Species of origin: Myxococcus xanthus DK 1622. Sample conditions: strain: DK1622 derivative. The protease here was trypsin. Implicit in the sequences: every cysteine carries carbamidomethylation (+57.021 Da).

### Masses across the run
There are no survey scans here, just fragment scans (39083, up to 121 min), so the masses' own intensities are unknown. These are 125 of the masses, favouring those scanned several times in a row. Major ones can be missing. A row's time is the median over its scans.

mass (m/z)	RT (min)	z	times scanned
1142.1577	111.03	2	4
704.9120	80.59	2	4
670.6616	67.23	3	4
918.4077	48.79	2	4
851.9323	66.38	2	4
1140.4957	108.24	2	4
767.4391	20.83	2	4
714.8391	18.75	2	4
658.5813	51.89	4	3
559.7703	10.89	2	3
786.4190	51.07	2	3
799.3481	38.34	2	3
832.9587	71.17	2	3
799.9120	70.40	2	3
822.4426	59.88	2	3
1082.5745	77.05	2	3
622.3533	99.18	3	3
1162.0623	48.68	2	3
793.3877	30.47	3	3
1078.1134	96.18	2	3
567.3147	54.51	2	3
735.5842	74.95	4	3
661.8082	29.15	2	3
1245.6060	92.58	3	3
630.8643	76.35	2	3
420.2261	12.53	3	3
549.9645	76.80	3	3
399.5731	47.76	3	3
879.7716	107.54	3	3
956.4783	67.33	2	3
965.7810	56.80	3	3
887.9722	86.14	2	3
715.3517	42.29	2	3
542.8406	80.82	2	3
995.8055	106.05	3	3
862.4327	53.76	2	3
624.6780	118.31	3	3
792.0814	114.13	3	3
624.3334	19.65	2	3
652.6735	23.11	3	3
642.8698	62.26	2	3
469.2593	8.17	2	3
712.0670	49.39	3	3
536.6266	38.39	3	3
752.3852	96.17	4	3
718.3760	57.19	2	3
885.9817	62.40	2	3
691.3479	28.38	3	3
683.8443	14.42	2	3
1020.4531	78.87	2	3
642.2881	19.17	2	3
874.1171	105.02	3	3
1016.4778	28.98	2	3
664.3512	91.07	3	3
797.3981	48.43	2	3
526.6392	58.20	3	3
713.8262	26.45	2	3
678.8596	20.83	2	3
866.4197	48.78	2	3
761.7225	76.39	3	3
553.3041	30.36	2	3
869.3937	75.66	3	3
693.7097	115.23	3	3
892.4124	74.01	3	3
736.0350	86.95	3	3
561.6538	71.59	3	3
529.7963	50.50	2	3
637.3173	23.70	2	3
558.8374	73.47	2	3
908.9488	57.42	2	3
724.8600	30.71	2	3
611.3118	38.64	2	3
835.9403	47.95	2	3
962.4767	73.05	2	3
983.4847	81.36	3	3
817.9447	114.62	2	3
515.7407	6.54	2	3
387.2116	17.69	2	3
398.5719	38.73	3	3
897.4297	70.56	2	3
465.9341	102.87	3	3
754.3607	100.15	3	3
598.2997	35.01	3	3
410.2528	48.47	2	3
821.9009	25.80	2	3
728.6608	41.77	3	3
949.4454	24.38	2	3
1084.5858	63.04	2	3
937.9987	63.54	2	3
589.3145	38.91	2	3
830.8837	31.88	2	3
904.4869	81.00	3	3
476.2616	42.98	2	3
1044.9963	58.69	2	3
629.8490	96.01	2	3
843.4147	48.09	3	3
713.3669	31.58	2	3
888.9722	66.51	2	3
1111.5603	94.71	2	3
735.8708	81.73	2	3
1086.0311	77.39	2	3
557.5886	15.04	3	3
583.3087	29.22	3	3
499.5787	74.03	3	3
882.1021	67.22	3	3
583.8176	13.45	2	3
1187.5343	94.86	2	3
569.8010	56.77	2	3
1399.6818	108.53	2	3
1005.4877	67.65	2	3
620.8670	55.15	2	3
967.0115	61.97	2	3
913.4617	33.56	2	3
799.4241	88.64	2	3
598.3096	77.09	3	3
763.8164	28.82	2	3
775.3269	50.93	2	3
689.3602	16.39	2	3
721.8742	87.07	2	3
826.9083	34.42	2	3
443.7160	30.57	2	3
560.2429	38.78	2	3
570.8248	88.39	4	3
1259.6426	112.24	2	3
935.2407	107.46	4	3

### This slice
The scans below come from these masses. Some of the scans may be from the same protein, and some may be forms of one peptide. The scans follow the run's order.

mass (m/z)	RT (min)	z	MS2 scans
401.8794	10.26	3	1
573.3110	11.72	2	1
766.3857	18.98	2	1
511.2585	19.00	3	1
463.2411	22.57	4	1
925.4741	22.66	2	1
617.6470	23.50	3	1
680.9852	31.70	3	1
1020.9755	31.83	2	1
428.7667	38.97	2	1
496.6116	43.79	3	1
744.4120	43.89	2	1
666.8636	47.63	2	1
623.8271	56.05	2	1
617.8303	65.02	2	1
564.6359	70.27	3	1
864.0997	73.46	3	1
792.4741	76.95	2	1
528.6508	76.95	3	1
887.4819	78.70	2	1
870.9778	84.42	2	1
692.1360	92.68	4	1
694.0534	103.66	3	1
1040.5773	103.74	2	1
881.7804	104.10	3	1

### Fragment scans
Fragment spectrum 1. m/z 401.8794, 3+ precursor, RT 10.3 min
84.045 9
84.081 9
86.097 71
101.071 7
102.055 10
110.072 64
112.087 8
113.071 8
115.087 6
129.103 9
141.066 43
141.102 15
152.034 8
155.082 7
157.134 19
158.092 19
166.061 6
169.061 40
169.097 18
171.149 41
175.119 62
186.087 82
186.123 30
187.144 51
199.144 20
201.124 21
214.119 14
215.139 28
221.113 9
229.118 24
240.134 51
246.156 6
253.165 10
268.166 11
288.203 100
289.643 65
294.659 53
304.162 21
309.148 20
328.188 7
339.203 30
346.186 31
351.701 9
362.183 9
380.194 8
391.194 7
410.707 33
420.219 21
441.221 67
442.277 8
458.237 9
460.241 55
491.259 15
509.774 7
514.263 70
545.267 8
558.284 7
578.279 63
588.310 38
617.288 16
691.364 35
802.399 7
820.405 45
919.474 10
Peaks accounted for: b_2 (186.087), L/I immonium (86.097), y_3 (441.221), y_4^2 (289.643), H immonium (110.072), y_4 (578.279), y_1 (175.119), y_7^2 (460.241), y_6 (820.405), int. VV-CO (171.149), b_2-NH3 (169.061), y_5 (691.364), y_6^2 (410.707), y_5^2 (346.186), int. NV-CO (186.123), int. VE (229.118), y_2 (304.162), int. VE-CO (201.124), int. VV (199.144), a_2 (158.092), int. NV (214.119), E immonium (102.055), y_7 (919.474), E-H2O immonium (84.045), y_3^2 (221.113), int. EIH-H2O (362.183), R-NH3 immonium (112.087), int. EIH (380.194), y_6-H2O (802.399), y_8^2 (509.774), y_9-NH3^2 (558.284), int. VVE (328.188)
Rank 1: ANVVEIHHER
Estimated probability: 0.99
Source protein: Threonine dehydratase (ilvA, Q1D012)

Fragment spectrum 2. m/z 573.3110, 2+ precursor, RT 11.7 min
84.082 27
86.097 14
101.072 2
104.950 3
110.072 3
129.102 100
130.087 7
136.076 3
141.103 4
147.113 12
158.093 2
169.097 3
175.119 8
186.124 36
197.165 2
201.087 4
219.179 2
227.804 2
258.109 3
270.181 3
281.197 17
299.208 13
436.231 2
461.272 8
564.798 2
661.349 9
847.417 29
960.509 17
Peaks accounted for: y_1-H2O (129.102), b_2 (186.124), y_8 (847.417), K-NH3 immonium (84.082), b_3-H2O (281.197), y_9 (960.509), L/I immonium (86.097), b_3 (299.208), y_1 (147.113), y_6 (661.349), y_4 (461.272), y_1-NH3 (130.087), int. EA (201.087), b_2-NH3 (169.097), int. GEA (258.109), parent-NH3^2 (564.798), Q immonium (101.072)
Rank 1: GKLGEAESQVK
Estimated probability: 0.99
Source protein: Uncharacterized protein (MXAN_5727, Q1D0F8)

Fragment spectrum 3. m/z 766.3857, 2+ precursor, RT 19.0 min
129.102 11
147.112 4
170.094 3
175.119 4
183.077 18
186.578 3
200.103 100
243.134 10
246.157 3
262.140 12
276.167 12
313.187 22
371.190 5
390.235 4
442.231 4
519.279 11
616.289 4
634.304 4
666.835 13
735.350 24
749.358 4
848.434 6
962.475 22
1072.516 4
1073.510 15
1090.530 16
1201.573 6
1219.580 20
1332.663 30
Peaks accounted for: b_2 (200.103), y_11 (1332.663), y_6 (735.350), y_8 (962.475), b_3 (313.187), y_10 (1219.580), b_2-NH3 (183.077), y_9 (1090.530), y_9-NH3 (1073.510), y_11^2 (666.835), y_2 (262.140), y_1-H2O (129.102), y_4 (519.279), int. LE (243.134), y_7 (848.434), y_10-H2O (1201.573), int. QLE (371.190), y_5 (634.304), y_1 (147.112), y_9-H2O (1072.516), y_5-H2O (616.289), y_3 (390.235), b_4 (442.231)
Rank 1: AQLEQNITDEKDK
Estimated probability: 0.99
Source protein: Uncharacterized protein (MXAN_5727, Q1D0F8)

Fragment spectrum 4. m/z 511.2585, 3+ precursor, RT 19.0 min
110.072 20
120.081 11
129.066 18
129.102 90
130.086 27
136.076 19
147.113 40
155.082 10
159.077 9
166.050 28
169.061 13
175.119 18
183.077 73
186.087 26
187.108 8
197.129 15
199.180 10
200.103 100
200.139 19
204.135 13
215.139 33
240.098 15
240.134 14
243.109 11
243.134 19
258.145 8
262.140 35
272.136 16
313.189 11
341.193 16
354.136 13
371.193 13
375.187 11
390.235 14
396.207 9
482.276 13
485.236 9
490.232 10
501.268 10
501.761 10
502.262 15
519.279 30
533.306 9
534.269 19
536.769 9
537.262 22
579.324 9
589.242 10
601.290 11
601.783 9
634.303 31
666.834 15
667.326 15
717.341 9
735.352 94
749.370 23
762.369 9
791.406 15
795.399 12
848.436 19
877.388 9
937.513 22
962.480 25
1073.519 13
The same neutral mass as scan 3, at another charge and at about the same time. The peaks in common include scan 3's y_2, y_3, y_4, y_5, y_6, y_7, y_8 and y_11^2.
Peaks accounted for: b_2 (200.103), y_6 (735.352), y_1-H2O (129.102), b_2-NH3 (183.077), y_1 (147.113), y_2 (262.140), int. IT (215.139), y_5 (634.303), y_4 (519.279), y_1-NH3 (130.086), y_8 (962.480), y_9-NH3^2 (537.262), y_7 (848.436), int. LE (243.134), int. IT-H2O (197.129), y_11^2 (666.834), int. EK-H2O (240.134), y_3 (390.235), int. QLE (371.193), y_9-NH3 (1073.519), int. QN (243.109), b_3 (313.189), y_10-H2O^2 (601.290), y_4-H2O (501.268), y_9-H2O^2 (536.769), y_6-H2O (717.341), y_10-NH3^2 (601.783), int. LEQN (485.236), int. EK (258.145), y_3-NH3^2 (187.108)
Rank 1: AQLEQNITDEKDK
Estimated probability: 0.99
Source protein: Uncharacterized protein (MXAN_5727, Q1D0F8)

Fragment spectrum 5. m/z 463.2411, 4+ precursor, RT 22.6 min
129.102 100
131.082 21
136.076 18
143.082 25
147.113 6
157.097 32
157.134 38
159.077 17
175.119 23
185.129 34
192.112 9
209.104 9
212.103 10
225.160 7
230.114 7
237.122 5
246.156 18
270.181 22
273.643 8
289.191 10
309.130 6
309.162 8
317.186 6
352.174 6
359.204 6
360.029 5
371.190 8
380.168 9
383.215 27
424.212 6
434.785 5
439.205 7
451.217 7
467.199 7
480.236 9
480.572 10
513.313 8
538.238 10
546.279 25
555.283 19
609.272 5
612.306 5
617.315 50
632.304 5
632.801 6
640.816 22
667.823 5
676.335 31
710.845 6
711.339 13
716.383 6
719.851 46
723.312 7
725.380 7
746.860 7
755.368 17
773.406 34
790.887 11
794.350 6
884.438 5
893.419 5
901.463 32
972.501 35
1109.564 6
Peaks accounted for: a_2 (129.102), y_5 (617.315), y_14^2 (719.851), int. IA-CO (157.134), y_9 (972.501), y_7 (773.406), int. IA (185.129), b_2 (157.097), y_8 (901.463), y_13^2 (676.335), y_3 (383.215), int. AA (143.082), y_4 (546.279), y_1 (175.119), b_3 (270.181), y_12^2 (640.816), int. AS-CO (131.082), y_10^2 (555.283), y_2 (246.156), Y immonium (136.076), y_15^2 (755.368), int. AS (159.077), y_14-NH3^2 (711.339), y_16^2 (790.887), int. AAS-H2O (212.103), y_14^3 isotope (480.572), int. AGNH (380.168), y_14^3 (480.236), int. HA (209.104), y_3^2 (192.112), y_5^2 (309.162), y_4^2 (273.643), int. AAS (230.114), y_15-NH3^2 (746.860), y_6 (716.383), y_14-H2O^2 (710.845), int. GNH (309.130), y_10 (1109.564), y_12-NH3^2 isotope (632.801), y_12-NH3^2 (632.304), y_13-NH3^2 (667.823), y_8-NH3 (884.438), y_11^2 (612.306)
Rank 1: GVIAASAGNHAQGVAYHAR
Estimated probability: 0.99
Source protein: Threonine dehydratase (ilvA, Q1D012)

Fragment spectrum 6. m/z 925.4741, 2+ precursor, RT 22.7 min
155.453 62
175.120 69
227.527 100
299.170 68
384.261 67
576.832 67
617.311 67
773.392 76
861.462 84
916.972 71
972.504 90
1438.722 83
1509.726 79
The same neutral mass as scan 5, at another charge and at about the same time. Recurring here: that scan's y_1, y_5, y_7 and y_9.
Peaks accounted for: y_9 (972.504), y_14 (1438.722), y_15 (1509.726), y_7 (773.392), parent-NH3^2 (916.972), y_1 (175.120), y_5 (617.311)
Rank 1: GVIAASAGNHAQGVAYHAR
Estimated probability: 0.90
Source protein: Threonine dehydratase (ilvA, Q1D012)

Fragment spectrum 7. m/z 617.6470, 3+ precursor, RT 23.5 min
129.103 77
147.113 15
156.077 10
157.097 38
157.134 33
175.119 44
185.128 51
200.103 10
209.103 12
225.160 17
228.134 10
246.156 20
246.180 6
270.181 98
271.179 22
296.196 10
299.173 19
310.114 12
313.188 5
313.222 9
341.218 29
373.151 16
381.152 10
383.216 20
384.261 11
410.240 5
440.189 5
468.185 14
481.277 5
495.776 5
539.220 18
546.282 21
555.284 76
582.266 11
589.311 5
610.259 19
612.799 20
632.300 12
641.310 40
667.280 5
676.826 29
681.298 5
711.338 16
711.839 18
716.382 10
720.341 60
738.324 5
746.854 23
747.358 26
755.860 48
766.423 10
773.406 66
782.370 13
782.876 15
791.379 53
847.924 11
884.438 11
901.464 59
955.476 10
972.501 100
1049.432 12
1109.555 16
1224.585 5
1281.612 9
Relative to scan 5, the neutral mass is about 0.98 Da heavier. The peaks in common include scan 5's y_3, y_4, y_6, y_7, y_8, y_9, y_10 and y_10^2. Moved by the same mass, divided by the ion's charge: that scan's y_11^2 to 612.799, y_12^2 to 641.310, y_13^2 to 676.826, y_14^2 to 720.341, y_15^2 to 755.860.
Peaks accounted for: y_9 (972.501), b_3 (270.181), a_2 (129.103), y_10^2 (555.284), y_7 (773.406), y_14^2 (720.341), y_8 (901.464), y_16^2 (791.379), int. IA (185.128), y_15^2 (755.860), y_1 (175.119), y_12^2 (641.310), b_2 (157.097), int. IA-CO (157.134), b_4 (341.218), y_13^2 (676.826), y_15-H2O^2 isotope (747.358), y_15-H2O^2 (746.854), y_4 (546.282), y_11^2 (612.799), y_2 (246.156), y_3 (383.216), y_14-H2O^2 isotope (711.839), y_14-H2O^2 (711.338), y_10 (1109.555), y_16-H2O^2 isotope (782.876), y_16-H2O^2 (782.370), int. GN[+0.9840]H (310.114), int. HA (209.103), y_17^2 (847.924), y_8-NH3 (884.438), y_6 (716.382), y_9-NH3 (955.476), int. GVA (228.134), int. AGN[+0.9840]H (381.152), int. AQ (200.103), y_12 (1281.612), a_4 (313.222), y_11 (1224.585), b_6-H2O (481.277)
Rank 1: GVIAASAGN[+0.9840]HAQGVAYHAR
Estimated probability: 0.99
Source protein: Threonine dehydratase (ilvA, Q1D012)

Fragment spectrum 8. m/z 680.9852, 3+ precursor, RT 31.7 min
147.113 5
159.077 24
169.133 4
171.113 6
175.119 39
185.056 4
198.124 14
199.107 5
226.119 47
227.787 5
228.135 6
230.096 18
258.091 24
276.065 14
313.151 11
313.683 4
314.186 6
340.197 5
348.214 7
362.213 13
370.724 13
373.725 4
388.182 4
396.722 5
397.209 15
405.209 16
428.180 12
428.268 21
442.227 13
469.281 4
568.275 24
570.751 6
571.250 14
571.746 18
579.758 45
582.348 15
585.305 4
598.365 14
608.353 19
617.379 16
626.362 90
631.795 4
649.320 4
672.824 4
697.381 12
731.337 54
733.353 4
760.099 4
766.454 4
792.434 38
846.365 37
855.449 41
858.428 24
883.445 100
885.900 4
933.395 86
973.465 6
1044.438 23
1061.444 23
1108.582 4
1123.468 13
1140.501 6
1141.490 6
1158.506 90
Peaks accounted for: b_8 (883.445), b_6 (626.362), y_9 (1158.506), y_7 (933.395), y_5 (731.337), int. PQ (226.119), y_9^2 (579.758), a_8 (855.449), y_1 (175.119), y_6 (846.365), b_2 (159.077), y_4 (568.275), int. PC (258.091), y_8-NH3 (1044.438), y_8 (1061.444), b_6-H2O (608.353), int. PC-CO (230.096), y_3 (405.209), a_6 (598.365), int. PQ-CO (198.124), y_9-NH3^2 (571.250), b_7^2 (362.213), b_8^2 (442.227), int. YYT (428.180), int. PQS (313.151), y_9-NH3 (1141.490), y_9-H2O^2 (570.751), int. PT-CO (171.113), y_9-H2O (1140.501), int. PT (199.107), y_3-NH3 (388.182), b_6^2 (313.683)
Rank 1: SAIRPTPCPQSDYYTER
Estimated probability: 0.99
Source protein: Threonine dehydratase (ilvA, Q1D012)

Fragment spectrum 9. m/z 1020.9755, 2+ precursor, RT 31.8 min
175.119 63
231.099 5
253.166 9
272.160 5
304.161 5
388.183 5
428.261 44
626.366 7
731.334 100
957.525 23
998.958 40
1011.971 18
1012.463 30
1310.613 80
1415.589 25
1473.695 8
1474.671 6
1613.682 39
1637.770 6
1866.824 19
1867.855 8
Same neutral mass as scan 8, in a different charge state and at about the same time. Recurring here: that scan's b_6, y_1 and y_5.
Peaks accounted for: y_5 (731.334), b_12 (1310.613), y_1 (175.119), b_4 (428.261), y_13 (1613.682), parent-NH3^2 (1012.463), y_11 (1415.589), b_16 (1866.824), parent-H2O^2 (1011.971), b_6 (626.366), int. TE (231.099), y_2 (304.161), b_3 (272.160), y_3-NH3 (388.183)
Rank 1: SAIRPTPCPQSDYYTER
Estimated probability: 0.90
Source protein: Threonine dehydratase (ilvA, Q1D012)

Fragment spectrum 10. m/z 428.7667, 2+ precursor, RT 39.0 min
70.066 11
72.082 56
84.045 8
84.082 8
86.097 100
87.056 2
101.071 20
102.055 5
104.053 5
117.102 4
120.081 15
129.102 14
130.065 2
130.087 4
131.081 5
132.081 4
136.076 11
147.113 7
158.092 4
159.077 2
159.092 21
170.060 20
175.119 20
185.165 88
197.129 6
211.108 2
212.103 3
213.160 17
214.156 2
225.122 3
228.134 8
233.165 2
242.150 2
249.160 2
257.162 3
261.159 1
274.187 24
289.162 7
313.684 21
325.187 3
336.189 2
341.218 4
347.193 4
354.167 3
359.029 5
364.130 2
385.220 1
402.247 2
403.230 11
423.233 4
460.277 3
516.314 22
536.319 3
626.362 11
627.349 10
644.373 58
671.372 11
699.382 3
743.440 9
Peaks accounted for: L/I immonium (86.097), a_2 (185.165), y_5 (644.373), V immonium (72.082), y_2 (274.187), y_4 (516.314), y_5-H2O^2 (313.684), y_1 (175.119), Q immonium (101.071), b_2 (213.160), y_3 (403.230), y_5-H2O (626.362), y_5-NH3 (627.349), y_6 (743.440), int. VQ (228.134), E-H2O immonium (84.045), E immonium (102.055), y_1-NH3 (158.092), b_3 (341.218), y_2-NH3 (257.162), int. QL-CO (214.156), int. QL (242.150), y_3-H2O (385.220)
Rank 1: LVQLEVR
Estimated probability: 0.99
Source protein: Threonine dehydratase (ilvA, Q1D012)

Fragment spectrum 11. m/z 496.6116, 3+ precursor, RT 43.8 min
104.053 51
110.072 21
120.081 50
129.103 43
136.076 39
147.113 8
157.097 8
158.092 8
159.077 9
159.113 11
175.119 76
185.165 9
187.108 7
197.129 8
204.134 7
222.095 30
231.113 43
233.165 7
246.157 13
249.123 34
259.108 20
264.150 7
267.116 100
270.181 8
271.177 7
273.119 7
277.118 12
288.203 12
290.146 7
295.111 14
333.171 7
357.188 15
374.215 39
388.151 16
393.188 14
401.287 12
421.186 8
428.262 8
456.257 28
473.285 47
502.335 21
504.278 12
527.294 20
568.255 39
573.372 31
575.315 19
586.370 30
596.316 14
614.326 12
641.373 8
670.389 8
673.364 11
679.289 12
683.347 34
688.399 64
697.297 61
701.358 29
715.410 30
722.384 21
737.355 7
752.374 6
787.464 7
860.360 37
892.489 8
Peaks accounted for: y_1 (175.119), y_6 (688.399), b_7-H2O (683.347), y_5 (573.372), b_7 (701.358), b_4 (456.257), y_4 (502.335), b_5 (527.294), b_3 (357.188), b_6-H2O (596.316), b_6 (614.326), y_3 (401.287), y_2 (288.203), a_7 (673.364), y_1-NH3 (158.092), a_4 (428.262), y_6-H2O (670.389), y_7 (787.464), b_5^2 (264.150), y_2-NH3 (271.177)
Rank 1: RAEVASSVDATLLR
Estimated probability: 0.99
Source protein: Uncharacterized protein (MXAN_5727, Q1D0F8)
Likely also present: MYEFMDR (2+), giving y_2 (290.146), b_2 (295.111), y_3 (421.186), y_4 (568.255), y_5 (697.297), y_6 (860.360)

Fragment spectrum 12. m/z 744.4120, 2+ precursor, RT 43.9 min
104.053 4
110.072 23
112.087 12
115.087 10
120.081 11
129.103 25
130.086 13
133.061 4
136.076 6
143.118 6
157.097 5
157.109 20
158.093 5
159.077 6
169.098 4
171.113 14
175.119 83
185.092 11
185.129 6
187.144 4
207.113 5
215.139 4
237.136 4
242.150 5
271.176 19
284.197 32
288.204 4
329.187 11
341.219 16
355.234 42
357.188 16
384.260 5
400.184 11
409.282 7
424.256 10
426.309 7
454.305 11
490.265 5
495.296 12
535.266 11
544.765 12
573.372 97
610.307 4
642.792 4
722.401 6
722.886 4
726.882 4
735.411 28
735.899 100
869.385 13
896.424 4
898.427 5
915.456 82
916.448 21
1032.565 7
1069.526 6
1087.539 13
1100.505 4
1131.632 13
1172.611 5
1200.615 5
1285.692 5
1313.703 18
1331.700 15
Same neutral mass as scan 11, in a different charge state and at about the same time. Recurring here: that scan's b_3, y_1, y_2 and y_5.
Peaks accounted for: parent-NH3^2 (735.899), y_5 (573.372), y_1 (175.119), b_9 (915.456), parent-H2O^2 (735.411), y_1-H2O (157.109), y_2-NH3 (271.176), b_13 (1313.703), b_3 (357.188), y_13 (1331.700), int. VA (171.113), b_11 (1087.539), y_11 (1131.632), R-NH3 immonium (112.087), a_3 (329.187), b_11-H2O^2 (535.266), y_10 (1032.565), int. AS (159.077), b_11-H2O (1069.526), int. VA-CO (143.118), b_12 (1200.615), b_9-NH3 (898.427), y_1-NH3 (158.093), y_3-NH3 (384.260), y_2 (288.204), int. TL-CO (187.144), int. TL (215.139)
Rank 1: RAEVASSVDATLLR
Estimated probability: 0.99
Source protein: Uncharacterized protein (MXAN_5727, Q1D0F8)

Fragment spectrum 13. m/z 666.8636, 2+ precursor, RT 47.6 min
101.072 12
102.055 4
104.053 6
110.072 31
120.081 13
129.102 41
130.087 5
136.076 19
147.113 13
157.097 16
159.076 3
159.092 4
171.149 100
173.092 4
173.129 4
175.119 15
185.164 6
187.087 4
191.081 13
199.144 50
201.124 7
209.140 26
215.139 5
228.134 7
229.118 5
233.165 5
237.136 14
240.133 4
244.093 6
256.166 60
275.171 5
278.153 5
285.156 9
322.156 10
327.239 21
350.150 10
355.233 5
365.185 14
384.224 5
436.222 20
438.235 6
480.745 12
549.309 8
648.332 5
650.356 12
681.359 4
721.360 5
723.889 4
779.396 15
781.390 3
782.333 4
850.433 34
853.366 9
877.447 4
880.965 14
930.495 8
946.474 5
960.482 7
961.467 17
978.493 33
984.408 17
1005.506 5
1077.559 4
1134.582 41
Peaks accounted for: a_2 (171.149), b_3 (256.166), b_2 (199.144), y_11 (1134.582), y_1-H2O (129.102), y_8 (850.433), y_9 (978.493), a_4 (327.239), y_4 (436.222), y_9-NH3 (961.467), int. VG (157.097), y_7 (779.396), y_3 (365.185), y_1 (147.113), Q immonium (101.072), y_6 (650.356), y_9-H2O^2 (480.745), int. GVQ (285.156), y_5 (549.309), y_9-H2O (960.482), int. VQ (228.134), M immonium (104.053), y_1-NH3 (130.087), b_4 (355.233), int. VGVQ (384.224), y_2 (278.153), int. TI (215.139), y_10 (1077.559), E immonium (102.055), int. AS (159.076)
Rank 1: VVGVQAETIASMK
Estimated probability: 0.99
Source protein: Threonine dehydratase (ilvA, Q1D012)

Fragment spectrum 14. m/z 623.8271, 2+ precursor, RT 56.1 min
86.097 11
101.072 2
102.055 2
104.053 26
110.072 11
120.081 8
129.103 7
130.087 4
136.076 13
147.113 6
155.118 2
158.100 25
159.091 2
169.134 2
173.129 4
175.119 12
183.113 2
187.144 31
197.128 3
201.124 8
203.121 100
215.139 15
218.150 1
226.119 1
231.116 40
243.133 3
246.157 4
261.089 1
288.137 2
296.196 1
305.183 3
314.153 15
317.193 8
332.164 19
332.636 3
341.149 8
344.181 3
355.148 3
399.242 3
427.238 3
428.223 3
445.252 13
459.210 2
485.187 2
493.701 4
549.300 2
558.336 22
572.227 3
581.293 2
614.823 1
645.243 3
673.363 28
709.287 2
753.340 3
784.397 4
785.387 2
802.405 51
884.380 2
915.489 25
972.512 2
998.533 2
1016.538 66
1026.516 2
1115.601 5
Peaks accounted for: a_2 (203.121), y_9 (1016.538), b_7 (802.405), b_2 (231.116), int. TL-CO (187.144), y_6 (673.363), M immonium (104.053), y_8 (915.489), y_5 (558.336), b_3 (332.164), b_3-H2O (314.153), int. TL (215.139), b_4 (445.252), y_1 (175.119), L/I immonium (86.097), y_3 (317.193), int. VT (201.124), y_10 (1115.601), y_2 (246.157), int. VT-CO (173.129), b_7-H2O (784.397), b_4-H2O (427.238), int. TL-H2O (197.128), int. LE (243.133), y_4-NH3 (428.223), int. TLE (344.181), int. TLED (459.210), E immonium (102.055), Q immonium (101.072), int. VT-H2O (183.113), y_7-NH3 (785.387), y_9-H2O (998.533), y_10-H2O^2 (549.300), parent-H2O^2 (614.823)
Rank 1: MVTLEDIQAAR
Estimated probability: 0.99
Source protein: Threonine dehydratase (ilvA, Q1D012)

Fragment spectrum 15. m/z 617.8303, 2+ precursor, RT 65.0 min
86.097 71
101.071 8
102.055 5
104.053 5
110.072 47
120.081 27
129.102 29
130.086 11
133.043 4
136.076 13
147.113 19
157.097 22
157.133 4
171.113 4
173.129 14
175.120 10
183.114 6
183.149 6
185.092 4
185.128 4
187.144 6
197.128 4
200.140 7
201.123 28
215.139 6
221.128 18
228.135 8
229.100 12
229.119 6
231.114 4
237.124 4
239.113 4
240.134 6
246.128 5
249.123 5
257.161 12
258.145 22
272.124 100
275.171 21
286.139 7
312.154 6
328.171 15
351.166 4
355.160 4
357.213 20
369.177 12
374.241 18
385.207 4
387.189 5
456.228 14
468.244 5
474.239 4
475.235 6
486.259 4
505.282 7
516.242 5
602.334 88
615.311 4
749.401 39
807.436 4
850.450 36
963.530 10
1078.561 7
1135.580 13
Peaks accounted for: b_3 (272.124), y_5 (602.334), L/I immonium (86.097), y_6 (749.401), y_7 (850.450), a_2 (129.102), int. DL-CO (201.123), F immonium (120.081), y_2-NH3 (258.145), b_2 (157.097), y_2 (275.171), y_3-NH3 (357.213), y_1 (147.113), int. TF-CO (221.128), y_3 (374.241), int. PMV (328.171), int. PMVQ (456.228), y_10 (1135.580), y_2-H2O (257.161), int. PM (229.100), y_1-NH3 (130.086), y_8 (963.530), Q immonium (101.071), int. VQ (228.135), int. VQ-CO (200.140), y_9 (1078.561), int. GDL (286.139), y_4 (505.282), int. FPMV (475.235), int. LT (215.139), int. LT-CO (187.144), int. DL (229.119), int. TF (249.123), int. GDLT (387.189), b_5-H2O (468.244), M immonium (104.053), int. LT-H2O (197.128), b_5 (486.259), int. TF-H2O (231.114), b_6-H2O (615.311), b_4 (385.207)
Rank 1: VGDLTFPMVQK
Estimated probability: 0.99
Source protein: Threonine dehydratase (ilvA, Q1D012)

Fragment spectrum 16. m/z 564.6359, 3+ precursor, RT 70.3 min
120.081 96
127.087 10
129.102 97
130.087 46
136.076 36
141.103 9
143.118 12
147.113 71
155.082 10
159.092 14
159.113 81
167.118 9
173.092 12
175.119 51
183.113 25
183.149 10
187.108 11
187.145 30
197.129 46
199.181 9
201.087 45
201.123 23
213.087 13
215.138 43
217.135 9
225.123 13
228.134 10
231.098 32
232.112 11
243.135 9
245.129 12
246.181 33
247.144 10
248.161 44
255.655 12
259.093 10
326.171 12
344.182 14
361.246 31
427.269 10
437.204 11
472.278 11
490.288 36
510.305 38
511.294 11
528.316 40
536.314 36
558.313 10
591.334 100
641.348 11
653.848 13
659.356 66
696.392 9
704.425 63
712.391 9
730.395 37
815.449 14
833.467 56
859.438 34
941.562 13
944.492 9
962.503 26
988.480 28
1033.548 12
Peaks accounted for: y_5 (591.334), y_1-H2O (129.102), y_1 (147.113), b_6 (659.356), y_6 (704.425), y_7 (833.467), y_1-NH3 (130.087), int. LT-H2O (197.129), int. AE (201.087), y_2 (248.161), int. LT (215.138), b_5 (528.316), b_5-H2O (510.305), b_7 (730.395), y_4 (490.288), b_8 (859.438), int. TE (231.098), y_3 (361.246), int. LT-CO (187.145), b_9 (988.480), y_8 (962.503), b_2-NH3 (183.113), int. ELT (344.182), y_7-H2O (815.449), int. EL-H2O (225.123), int. TE-H2O (213.087), int. ELT-H2O (326.171), int. AE-CO (173.092), b_5-H2O^2 (255.655), y_9 (1033.548), y_4-H2O (472.278), b_5-NH3 (511.294), b_6-H2O (641.348), int. NL (228.134), b_4 (427.269), int. EE (259.093), y_8-H2O (944.492), int. EL (243.135), b_7-H2O (712.391)
Rank 1: KANLTMAEELTELTK
Estimated probability: 0.99
Source protein: Uncharacterized protein (MXAN_5727, Q1D0F8)

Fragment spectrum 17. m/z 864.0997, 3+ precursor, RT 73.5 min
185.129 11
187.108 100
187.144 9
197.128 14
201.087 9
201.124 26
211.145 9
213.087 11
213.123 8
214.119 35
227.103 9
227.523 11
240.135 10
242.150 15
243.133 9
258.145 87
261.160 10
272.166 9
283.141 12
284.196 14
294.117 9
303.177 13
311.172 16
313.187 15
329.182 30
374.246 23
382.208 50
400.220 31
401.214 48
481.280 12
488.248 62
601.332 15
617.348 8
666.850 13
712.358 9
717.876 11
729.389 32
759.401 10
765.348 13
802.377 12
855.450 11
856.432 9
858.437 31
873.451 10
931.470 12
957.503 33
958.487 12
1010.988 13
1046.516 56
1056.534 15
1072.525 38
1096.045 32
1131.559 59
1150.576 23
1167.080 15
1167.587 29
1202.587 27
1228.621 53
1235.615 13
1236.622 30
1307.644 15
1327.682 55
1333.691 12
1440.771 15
Peaks accounted for: b_2 (187.108), b_3 (258.145), y_4 (488.248), y_21^2 (1131.559), y_19^2 (1046.516), y_12 (1327.682), y_11 (1228.621), b_5-H2O (382.208), y_3 (401.214), y_9 (1072.525), int. AAA (214.119), y_8 (957.503), y_20^2 (1096.045), y_6 (729.389), y_7 (858.437), b_5 (400.220), b_4 (329.182), y_22^2 isotope (1167.587), y_23^2 (1202.587), int. LS (201.124), b_4-H2O (311.172), y_13 (1440.771), y_22^2 (1167.080), int. QL (242.150), y_5 (601.332), int. VAAA (313.187), y_18^2 (1010.988), b_19^2 (931.470), b_6-H2O (481.280), b_3-H2O (240.135), int. PE (227.103)
Rank 1: SVAAAVACGPEHIVGVDVEQLSPER
Estimated probability: 0.99
Source protein: 4'-phosphopantetheinyl transferase family protein (MXAN_4192, Q1D4Q6)

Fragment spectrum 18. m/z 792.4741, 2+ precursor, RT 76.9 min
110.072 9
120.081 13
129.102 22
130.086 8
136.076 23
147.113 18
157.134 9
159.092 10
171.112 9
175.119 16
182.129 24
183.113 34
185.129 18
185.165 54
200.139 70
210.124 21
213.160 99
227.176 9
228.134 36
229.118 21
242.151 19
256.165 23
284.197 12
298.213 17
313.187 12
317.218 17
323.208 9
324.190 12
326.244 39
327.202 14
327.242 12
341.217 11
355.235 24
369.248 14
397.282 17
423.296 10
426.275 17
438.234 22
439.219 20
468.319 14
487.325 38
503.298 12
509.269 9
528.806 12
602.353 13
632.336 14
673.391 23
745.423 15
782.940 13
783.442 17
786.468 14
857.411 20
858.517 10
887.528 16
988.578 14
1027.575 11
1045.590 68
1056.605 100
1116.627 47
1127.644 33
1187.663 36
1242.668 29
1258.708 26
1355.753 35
Peaks accounted for: b_2 (213.160), y_11 (1045.590), a_2 (185.165), y_12 (1116.627), b_3 (326.244), y_5 (487.325), y_13 (1187.663), y_14 (1258.708), y_7 (673.391), int. LAA (256.165), y_1-H2O (129.102), int. GIA (242.151), y_1 (147.113), b_4 (397.282), y_3 (317.218), int. LLA (298.213), y_9 (887.528), b_5 (468.319), y_10 (988.578), int. LLAA (369.248), y_8 (786.468), int. LAAA (327.202), y_6 (602.353), int. IAV (284.197), y_11-H2O (1027.575), y_1-NH3 (130.086)
Rank 1: VLLAAAGTTIADGIAVK
Estimated probability: 0.99
Source protein: Threonine dehydratase (ilvA, Q1D012)
Likely also present: QVLDAPTLLELQSR (2+), giving y_1 (175.119), b_2 (228.134), b_3 (341.217), y_4 (503.298), y_5 (632.336), y_6 (745.423), y_9 (1056.605), y_10 (1127.644), y_11 (1242.668), y_12 (1355.753)

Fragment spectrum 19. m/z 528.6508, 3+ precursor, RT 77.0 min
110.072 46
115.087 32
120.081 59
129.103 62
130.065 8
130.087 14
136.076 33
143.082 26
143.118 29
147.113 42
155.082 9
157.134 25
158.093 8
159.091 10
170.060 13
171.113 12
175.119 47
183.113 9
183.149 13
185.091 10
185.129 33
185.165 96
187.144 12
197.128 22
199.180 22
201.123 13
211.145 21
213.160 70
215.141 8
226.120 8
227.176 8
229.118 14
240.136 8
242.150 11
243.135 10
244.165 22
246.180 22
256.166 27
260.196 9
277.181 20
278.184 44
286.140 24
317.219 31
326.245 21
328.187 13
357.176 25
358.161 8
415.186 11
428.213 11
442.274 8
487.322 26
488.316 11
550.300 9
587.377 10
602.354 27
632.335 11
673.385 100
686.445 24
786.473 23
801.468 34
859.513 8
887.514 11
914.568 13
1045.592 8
Same neutral mass as scan 18, at another charge and at about the same time. Shared peaks include scan 18's y_1, y_3, y_5, y_6, y_7, y_8, y_9 and y_11.
Peaks accounted for: y_7 (673.385), a_2 (185.165), b_2 (213.160), y_1-H2O (129.103), y_1 (147.113), y_3 (317.219), y_6 (602.354), int. LAA (256.166), y_5 (487.322), int. IADG (357.176), int. DGI (286.140), y_8 (786.473), y_2 (246.180), y_5^2 (244.165), b_3 (326.245), y_1-NH3 (130.087), y_7-H2O^2 (328.187), int. GIA (242.150), y_9 (887.514), y_12-NH3^2 (550.300), y_11 (1045.592)
Rank 1: VLLAAAGTTIADGIAVK
Estimated probability: 0.99
Source protein: Threonine dehydratase (ilvA, Q1D012)

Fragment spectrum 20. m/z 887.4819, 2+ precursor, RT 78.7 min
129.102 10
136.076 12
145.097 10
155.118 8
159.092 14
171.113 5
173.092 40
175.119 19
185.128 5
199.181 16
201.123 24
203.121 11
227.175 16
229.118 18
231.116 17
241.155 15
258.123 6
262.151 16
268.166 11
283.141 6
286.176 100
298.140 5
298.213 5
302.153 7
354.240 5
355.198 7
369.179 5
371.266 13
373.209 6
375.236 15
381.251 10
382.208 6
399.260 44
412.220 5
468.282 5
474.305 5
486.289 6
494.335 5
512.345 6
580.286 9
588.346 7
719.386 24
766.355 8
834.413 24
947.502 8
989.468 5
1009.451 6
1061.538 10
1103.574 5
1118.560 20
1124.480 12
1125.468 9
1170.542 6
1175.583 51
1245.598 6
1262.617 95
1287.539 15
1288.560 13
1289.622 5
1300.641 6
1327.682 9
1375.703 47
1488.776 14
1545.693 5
Peaks accounted for: b_3 (286.176), y_12 (1262.617), y_11 (1175.583), y_13 (1375.703), b_4 (399.260), b_2 (173.092), int. LS (201.123), y_7 (834.413), y_6 (719.386), y_10 (1118.560), y_1 (175.119), int. ID (229.118), int. II-CO (199.181), y_2 (262.151), int. II (227.175), y_3 (375.236), y_14 (1488.776), a_4 (371.266), b_3-H2O (268.166), y_9 (1061.538), b_4-H2O (381.251), a_2 (145.097), y_8 (947.502), y_5 (588.346), y_12-NH3 (1245.598), b_5 (512.345), b_5-H2O (494.335), int. AI (185.128), y_4 (474.305), int. AII (298.213)
Rank 1: TAIILSGGNIDMNVISR
Estimated probability: 0.99
Source protein: Threonine dehydratase (ilvA, Q1D012)
Likely also present: VMAWYDNEWGFSNR (2+), giving b_2 (231.116), b_3 (302.153), y_5 (580.286), y_8 (1009.451), y_9 (1124.480), y_10 (1287.539)

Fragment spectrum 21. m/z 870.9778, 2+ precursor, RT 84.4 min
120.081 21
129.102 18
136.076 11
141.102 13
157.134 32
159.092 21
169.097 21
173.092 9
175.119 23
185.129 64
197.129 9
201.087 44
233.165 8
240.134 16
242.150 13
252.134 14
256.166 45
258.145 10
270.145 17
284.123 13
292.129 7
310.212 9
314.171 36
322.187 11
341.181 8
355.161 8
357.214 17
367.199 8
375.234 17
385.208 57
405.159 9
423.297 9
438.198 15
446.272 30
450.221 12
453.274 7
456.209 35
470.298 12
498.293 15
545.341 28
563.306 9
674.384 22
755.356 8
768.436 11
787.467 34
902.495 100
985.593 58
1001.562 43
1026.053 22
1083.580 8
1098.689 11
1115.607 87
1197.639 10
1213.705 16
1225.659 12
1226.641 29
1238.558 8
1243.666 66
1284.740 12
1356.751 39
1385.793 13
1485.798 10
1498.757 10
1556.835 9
Peaks accounted for: y_8 (902.495), y_10 (1115.607), y_11 (1243.666), b_2 (185.129), b_4 (385.208), b_3 (256.166), int. AE (201.087), y_9 (1001.562), y_12 (1356.751), int. LAE (314.171), y_7 (787.467), a_2 (157.134), y_4 (446.272), y_11-NH3 (1226.641), y_5 (545.341), y_1 (175.119), y_6 (674.384), y_3 (375.234), a_4 (357.214), int. VAS-H2O (240.134), b_5 (498.293), int. LQ (242.150), a_5 (470.298), y_11-H2O (1225.659), int. VAS (258.145), y_13 (1485.798), y_14 (1556.835), int. AE-CO (173.092), b_4-H2O (367.199)
Rank 1: ALAELQNVDLEVASLR
Estimated probability: 0.99
Source protein: Uncharacterized protein (MXAN_5727, Q1D0F8)

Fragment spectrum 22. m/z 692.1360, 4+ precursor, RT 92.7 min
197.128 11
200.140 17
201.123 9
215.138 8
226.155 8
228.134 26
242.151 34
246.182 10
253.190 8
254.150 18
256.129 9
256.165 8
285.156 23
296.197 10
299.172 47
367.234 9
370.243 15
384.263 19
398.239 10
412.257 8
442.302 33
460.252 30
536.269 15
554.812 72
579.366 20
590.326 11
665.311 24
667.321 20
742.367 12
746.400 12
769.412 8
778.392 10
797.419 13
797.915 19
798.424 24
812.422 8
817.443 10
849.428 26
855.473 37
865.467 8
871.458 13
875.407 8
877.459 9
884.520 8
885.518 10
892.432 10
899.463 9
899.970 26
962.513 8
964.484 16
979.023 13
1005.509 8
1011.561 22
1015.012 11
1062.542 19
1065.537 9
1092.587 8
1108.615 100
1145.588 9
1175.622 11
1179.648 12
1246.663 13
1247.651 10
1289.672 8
Peaks accounted for: y_10 (1108.615), y_10^2 (554.812), b_4 (299.172), y_7 (855.473), b_3 (242.151), y_4 (442.302), int. LGG (228.134), int. PMHAVE (665.311), int. GGLG (285.156), y_9 (1011.561), y_5 (579.366), int. PGVFEH (667.321), a_5 (384.263), int. PGV (254.150), int. PMHAV (536.269), y_18^2 (979.023), y_11 (1179.648), y_11^2 (590.326), int. GIQV (398.239), y_2 (246.182), int. PVV (296.197), b_5 (412.257), y_20^2 (1092.587)
Rank 1: ALGGLGIQVPMHAVEIAPGVFEHPVVK
Estimated probability: 0.90
Source protein: 4'-phosphopantetheinyl transferase family protein (MXAN_4192, Q1D4Q6)

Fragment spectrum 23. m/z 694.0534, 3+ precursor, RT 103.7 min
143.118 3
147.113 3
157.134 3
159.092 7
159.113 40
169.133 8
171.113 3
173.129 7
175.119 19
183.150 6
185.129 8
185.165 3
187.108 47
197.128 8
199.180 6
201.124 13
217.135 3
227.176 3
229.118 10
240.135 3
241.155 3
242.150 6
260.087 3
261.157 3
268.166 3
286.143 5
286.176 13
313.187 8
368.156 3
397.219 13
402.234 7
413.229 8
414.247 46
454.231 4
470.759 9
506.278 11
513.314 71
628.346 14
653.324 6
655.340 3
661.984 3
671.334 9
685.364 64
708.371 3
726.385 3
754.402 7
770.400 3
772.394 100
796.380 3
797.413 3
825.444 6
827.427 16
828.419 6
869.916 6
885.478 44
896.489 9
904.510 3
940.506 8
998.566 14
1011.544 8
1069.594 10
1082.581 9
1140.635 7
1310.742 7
Peaks accounted for: y_8 (772.394), y_5 (513.314), y_7 (685.364), b_2 (187.108), y_4 (414.247), y_9 (885.478), a_2 (159.113), y_1 (175.119), b_10 (827.427), y_6 (628.346), y_10 (998.566), b_3 (286.176), int. LS (201.124), y_4-NH3 (397.219), y_11 (1069.594), int. VE (229.118), b_8 (671.334), b_13 (1082.581), b_11 (940.506), int. LA (185.129), b_12 (1011.544), int. VP (197.128), int. GLAA (313.187), int. VP-CO (169.133), int. LS-CO (173.129), y_12 (1140.635), y_14 (1310.742), int. GLA (242.150), int. LL-CO (199.180), b_8-H2O (653.324), b_5-H2O (454.231), int. AV-CO (143.118), int. PAA (240.135), int. SGD (260.087), int. LL (227.176), b_9 (770.400), int. LA-CO (157.134), b_3-H2O (268.166), int. AV (171.113)
Rank 1: SVVEGAGAVGLAALLSGDVPAAR
Estimated probability: 0.99
Source protein: Threonine dehydratase (ilvA, Q1D012)

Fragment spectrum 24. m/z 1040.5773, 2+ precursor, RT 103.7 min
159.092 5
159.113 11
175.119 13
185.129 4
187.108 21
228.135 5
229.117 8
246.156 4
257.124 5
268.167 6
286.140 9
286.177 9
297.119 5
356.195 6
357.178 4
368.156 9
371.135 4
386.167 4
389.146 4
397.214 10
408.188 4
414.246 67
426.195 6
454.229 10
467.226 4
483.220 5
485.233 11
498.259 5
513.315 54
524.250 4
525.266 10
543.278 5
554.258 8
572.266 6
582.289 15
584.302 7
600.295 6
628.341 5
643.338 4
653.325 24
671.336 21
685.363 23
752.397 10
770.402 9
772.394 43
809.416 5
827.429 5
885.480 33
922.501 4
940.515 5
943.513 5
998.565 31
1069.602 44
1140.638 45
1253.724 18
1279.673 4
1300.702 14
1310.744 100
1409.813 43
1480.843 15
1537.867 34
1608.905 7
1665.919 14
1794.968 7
The same neutral mass as scan 23, at another charge and at about the same time. The peaks in common include scan 23's y_6, y_7, y_8, y_9, y_10, y_11, y_12 and y_14.
Peaks accounted for: y_14 (1310.744), y_4 (414.246), y_5 (513.315), y_12 (1140.638), y_11 (1069.602), y_15 (1409.813), y_8 (772.394), y_17 (1537.867), y_9 (885.480), y_10 (998.565), b_8-H2O (653.325), y_7 (685.363), b_2 (187.108), b_8 (671.336), y_13 (1253.724), b_7-H2O (582.289), y_16 (1480.843), y_19 (1665.919), y_1 (175.119), a_2 (159.113), b_6-H2O (525.266), b_9-H2O (752.397), b_5-H2O (454.229), b_9 (770.402), b_3 (286.177), int. VEG (286.140), int. VE (229.117), y_18 (1608.905), y_20 (1794.968), b_7 (600.295), b_3-H2O (268.167), b_6 (543.278), int. GAV (228.135), int. GAGA (257.124), y_6 (628.341), b_11 (940.515), b_10 (827.429), b_10-H2O (809.416), a_8 (643.338), y_2 (246.156), b_11-H2O (922.501), int. LA (185.129), int. VEGA (357.178)
Rank 1: SVVEGAGAVGLAALLSGDVPAAR
Estimated probability: 0.99
Source protein: Threonine dehydratase (ilvA, Q1D012)

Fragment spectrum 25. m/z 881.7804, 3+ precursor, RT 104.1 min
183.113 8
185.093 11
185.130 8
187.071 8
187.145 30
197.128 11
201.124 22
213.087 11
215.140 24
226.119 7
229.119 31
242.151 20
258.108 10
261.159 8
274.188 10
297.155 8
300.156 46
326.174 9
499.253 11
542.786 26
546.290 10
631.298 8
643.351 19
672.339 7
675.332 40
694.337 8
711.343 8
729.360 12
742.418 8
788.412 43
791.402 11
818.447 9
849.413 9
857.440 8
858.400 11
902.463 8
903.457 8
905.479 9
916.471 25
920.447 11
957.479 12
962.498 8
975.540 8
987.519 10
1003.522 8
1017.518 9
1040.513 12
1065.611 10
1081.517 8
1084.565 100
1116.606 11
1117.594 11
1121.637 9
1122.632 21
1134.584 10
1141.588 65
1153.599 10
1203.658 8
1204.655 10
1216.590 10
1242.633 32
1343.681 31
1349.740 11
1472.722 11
Peaks accounted for: y_9 (1084.565), y_10 (1141.588), int. LGE (300.156), y_6 (788.412), y_5 (675.332), y_11 (1242.633), y_12 (1343.681), int. VE (229.119), int. TL-CO (187.145), y_9^2 (542.786), y_7 (916.471), int. TL (215.140), int. VT (201.124), b_3 (242.151), b_8 (729.360), b_11-H2O (1040.513), b_10 (957.479), b_9 (858.400), y_13 (1472.722), int. TL-H2O (197.128), b_6 (499.253), int. GEA (258.108), b_12-H2O (1153.599), y_4 (546.290), y_8 (987.519), b_8-H2O (711.343), int. GE (187.071), int. VT-H2O (183.113), int. PAQ (297.155), int. GPA (226.119), y_12^2 (672.339)
Rank 1: AGLGEAMVEVTLETTGPAQIEELER
Estimated probability: 0.99
Source protein: Threonine dehydratase (ilvA, Q1D012)

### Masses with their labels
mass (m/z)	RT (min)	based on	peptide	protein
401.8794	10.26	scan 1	ANVVEIHHER	ilvA
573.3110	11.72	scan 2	GKLGEAESQVK	Uncharacterized protein (Q1D0F8)
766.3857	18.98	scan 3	AQLEQNITDEKDK	Uncharacterized protein (Q1D0F8)
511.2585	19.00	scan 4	AQLEQNITDEKDK	Uncharacterized protein (Q1D0F8)
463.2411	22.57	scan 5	GVIAASAGNHAQGVAYHAR	ilvA
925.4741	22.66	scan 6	GVIAASAGNHAQGVAYHAR	ilvA
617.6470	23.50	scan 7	GVIAASAGN[+0.9840]HAQGVAYHAR	ilvA
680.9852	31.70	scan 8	SAIRPTPCPQSDYYTER	ilvA
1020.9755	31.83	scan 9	SAIRPTPCPQSDYYTER	ilvA
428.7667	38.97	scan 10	LVQLEVR	ilvA
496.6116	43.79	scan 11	RAEVASSVDATLLR	Uncharacterized protein (Q1D0F8)
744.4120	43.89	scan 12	RAEVASSVDATLLR	Uncharacterized protein (Q1D0F8)
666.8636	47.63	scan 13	VVGVQAETIASMK	ilvA
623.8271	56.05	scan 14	MVTLEDIQAAR	ilvA
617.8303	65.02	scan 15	VGDLTFPMVQK	ilvA
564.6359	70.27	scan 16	KANLTMAEELTELTK	Uncharacterized protein (Q1D0F8)
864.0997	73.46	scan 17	SVAAAVACGPEHIVGVDVEQLSPER	4'-phosphopantetheinyl transferase family protein (Q1D4Q6)
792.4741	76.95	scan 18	VLLAAAGTTIADGIAVK	ilvA
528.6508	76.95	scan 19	VLLAAAGTTIADGIAVK	ilvA
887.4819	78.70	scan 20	TAIILSGGNIDMNVISR	ilvA
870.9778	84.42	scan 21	ALAELQNVDLEVASLR	Uncharacterized protein (Q1D0F8)
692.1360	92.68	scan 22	ALGGLGIQVPMHAVEIAPGVFEHPVVK	4'-phosphopantetheinyl transferase family protein (Q1D4Q6)
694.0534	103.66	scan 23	SVVEGAGAVGLAALLSGDVPAAR	ilvA
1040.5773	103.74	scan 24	SVVEGAGAVGLAALLSGDVPAAR	ilvA
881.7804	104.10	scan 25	AGLGEAMVEVTLETTGPAQIEELER	ilvA

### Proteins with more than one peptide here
- Scans 1, 5, 6, 7, 8, 9, 10, 13, 14, 15, 18, 19, 20, 23, 24 and 25: 11 peptides of Threonine dehydratase (ilvA, Q1D012). These scans cover residues 1-11, 16-32, 71-89, 200-212, 221-237, 239-249, 275-297, 301-317, 329-335, 355-364 and 369-393 of its 405 residues.
- Scans 2, 3, 4, 11, 12, 16 and 21: 5 peptides of Uncharacterized protein (MXAN_5727, Q1D0F8). These scans cover residues 7-22, 61-73, 102-116, 148-158 and 164-177 of its 243 residues.
- Scans 17 and 22: 2 peptides of 4'-phosphopantetheinyl transferase family protein (MXAN_4192, Q1D4Q6). These scans cover residues 82-108 and 124-148 of its 266 residues.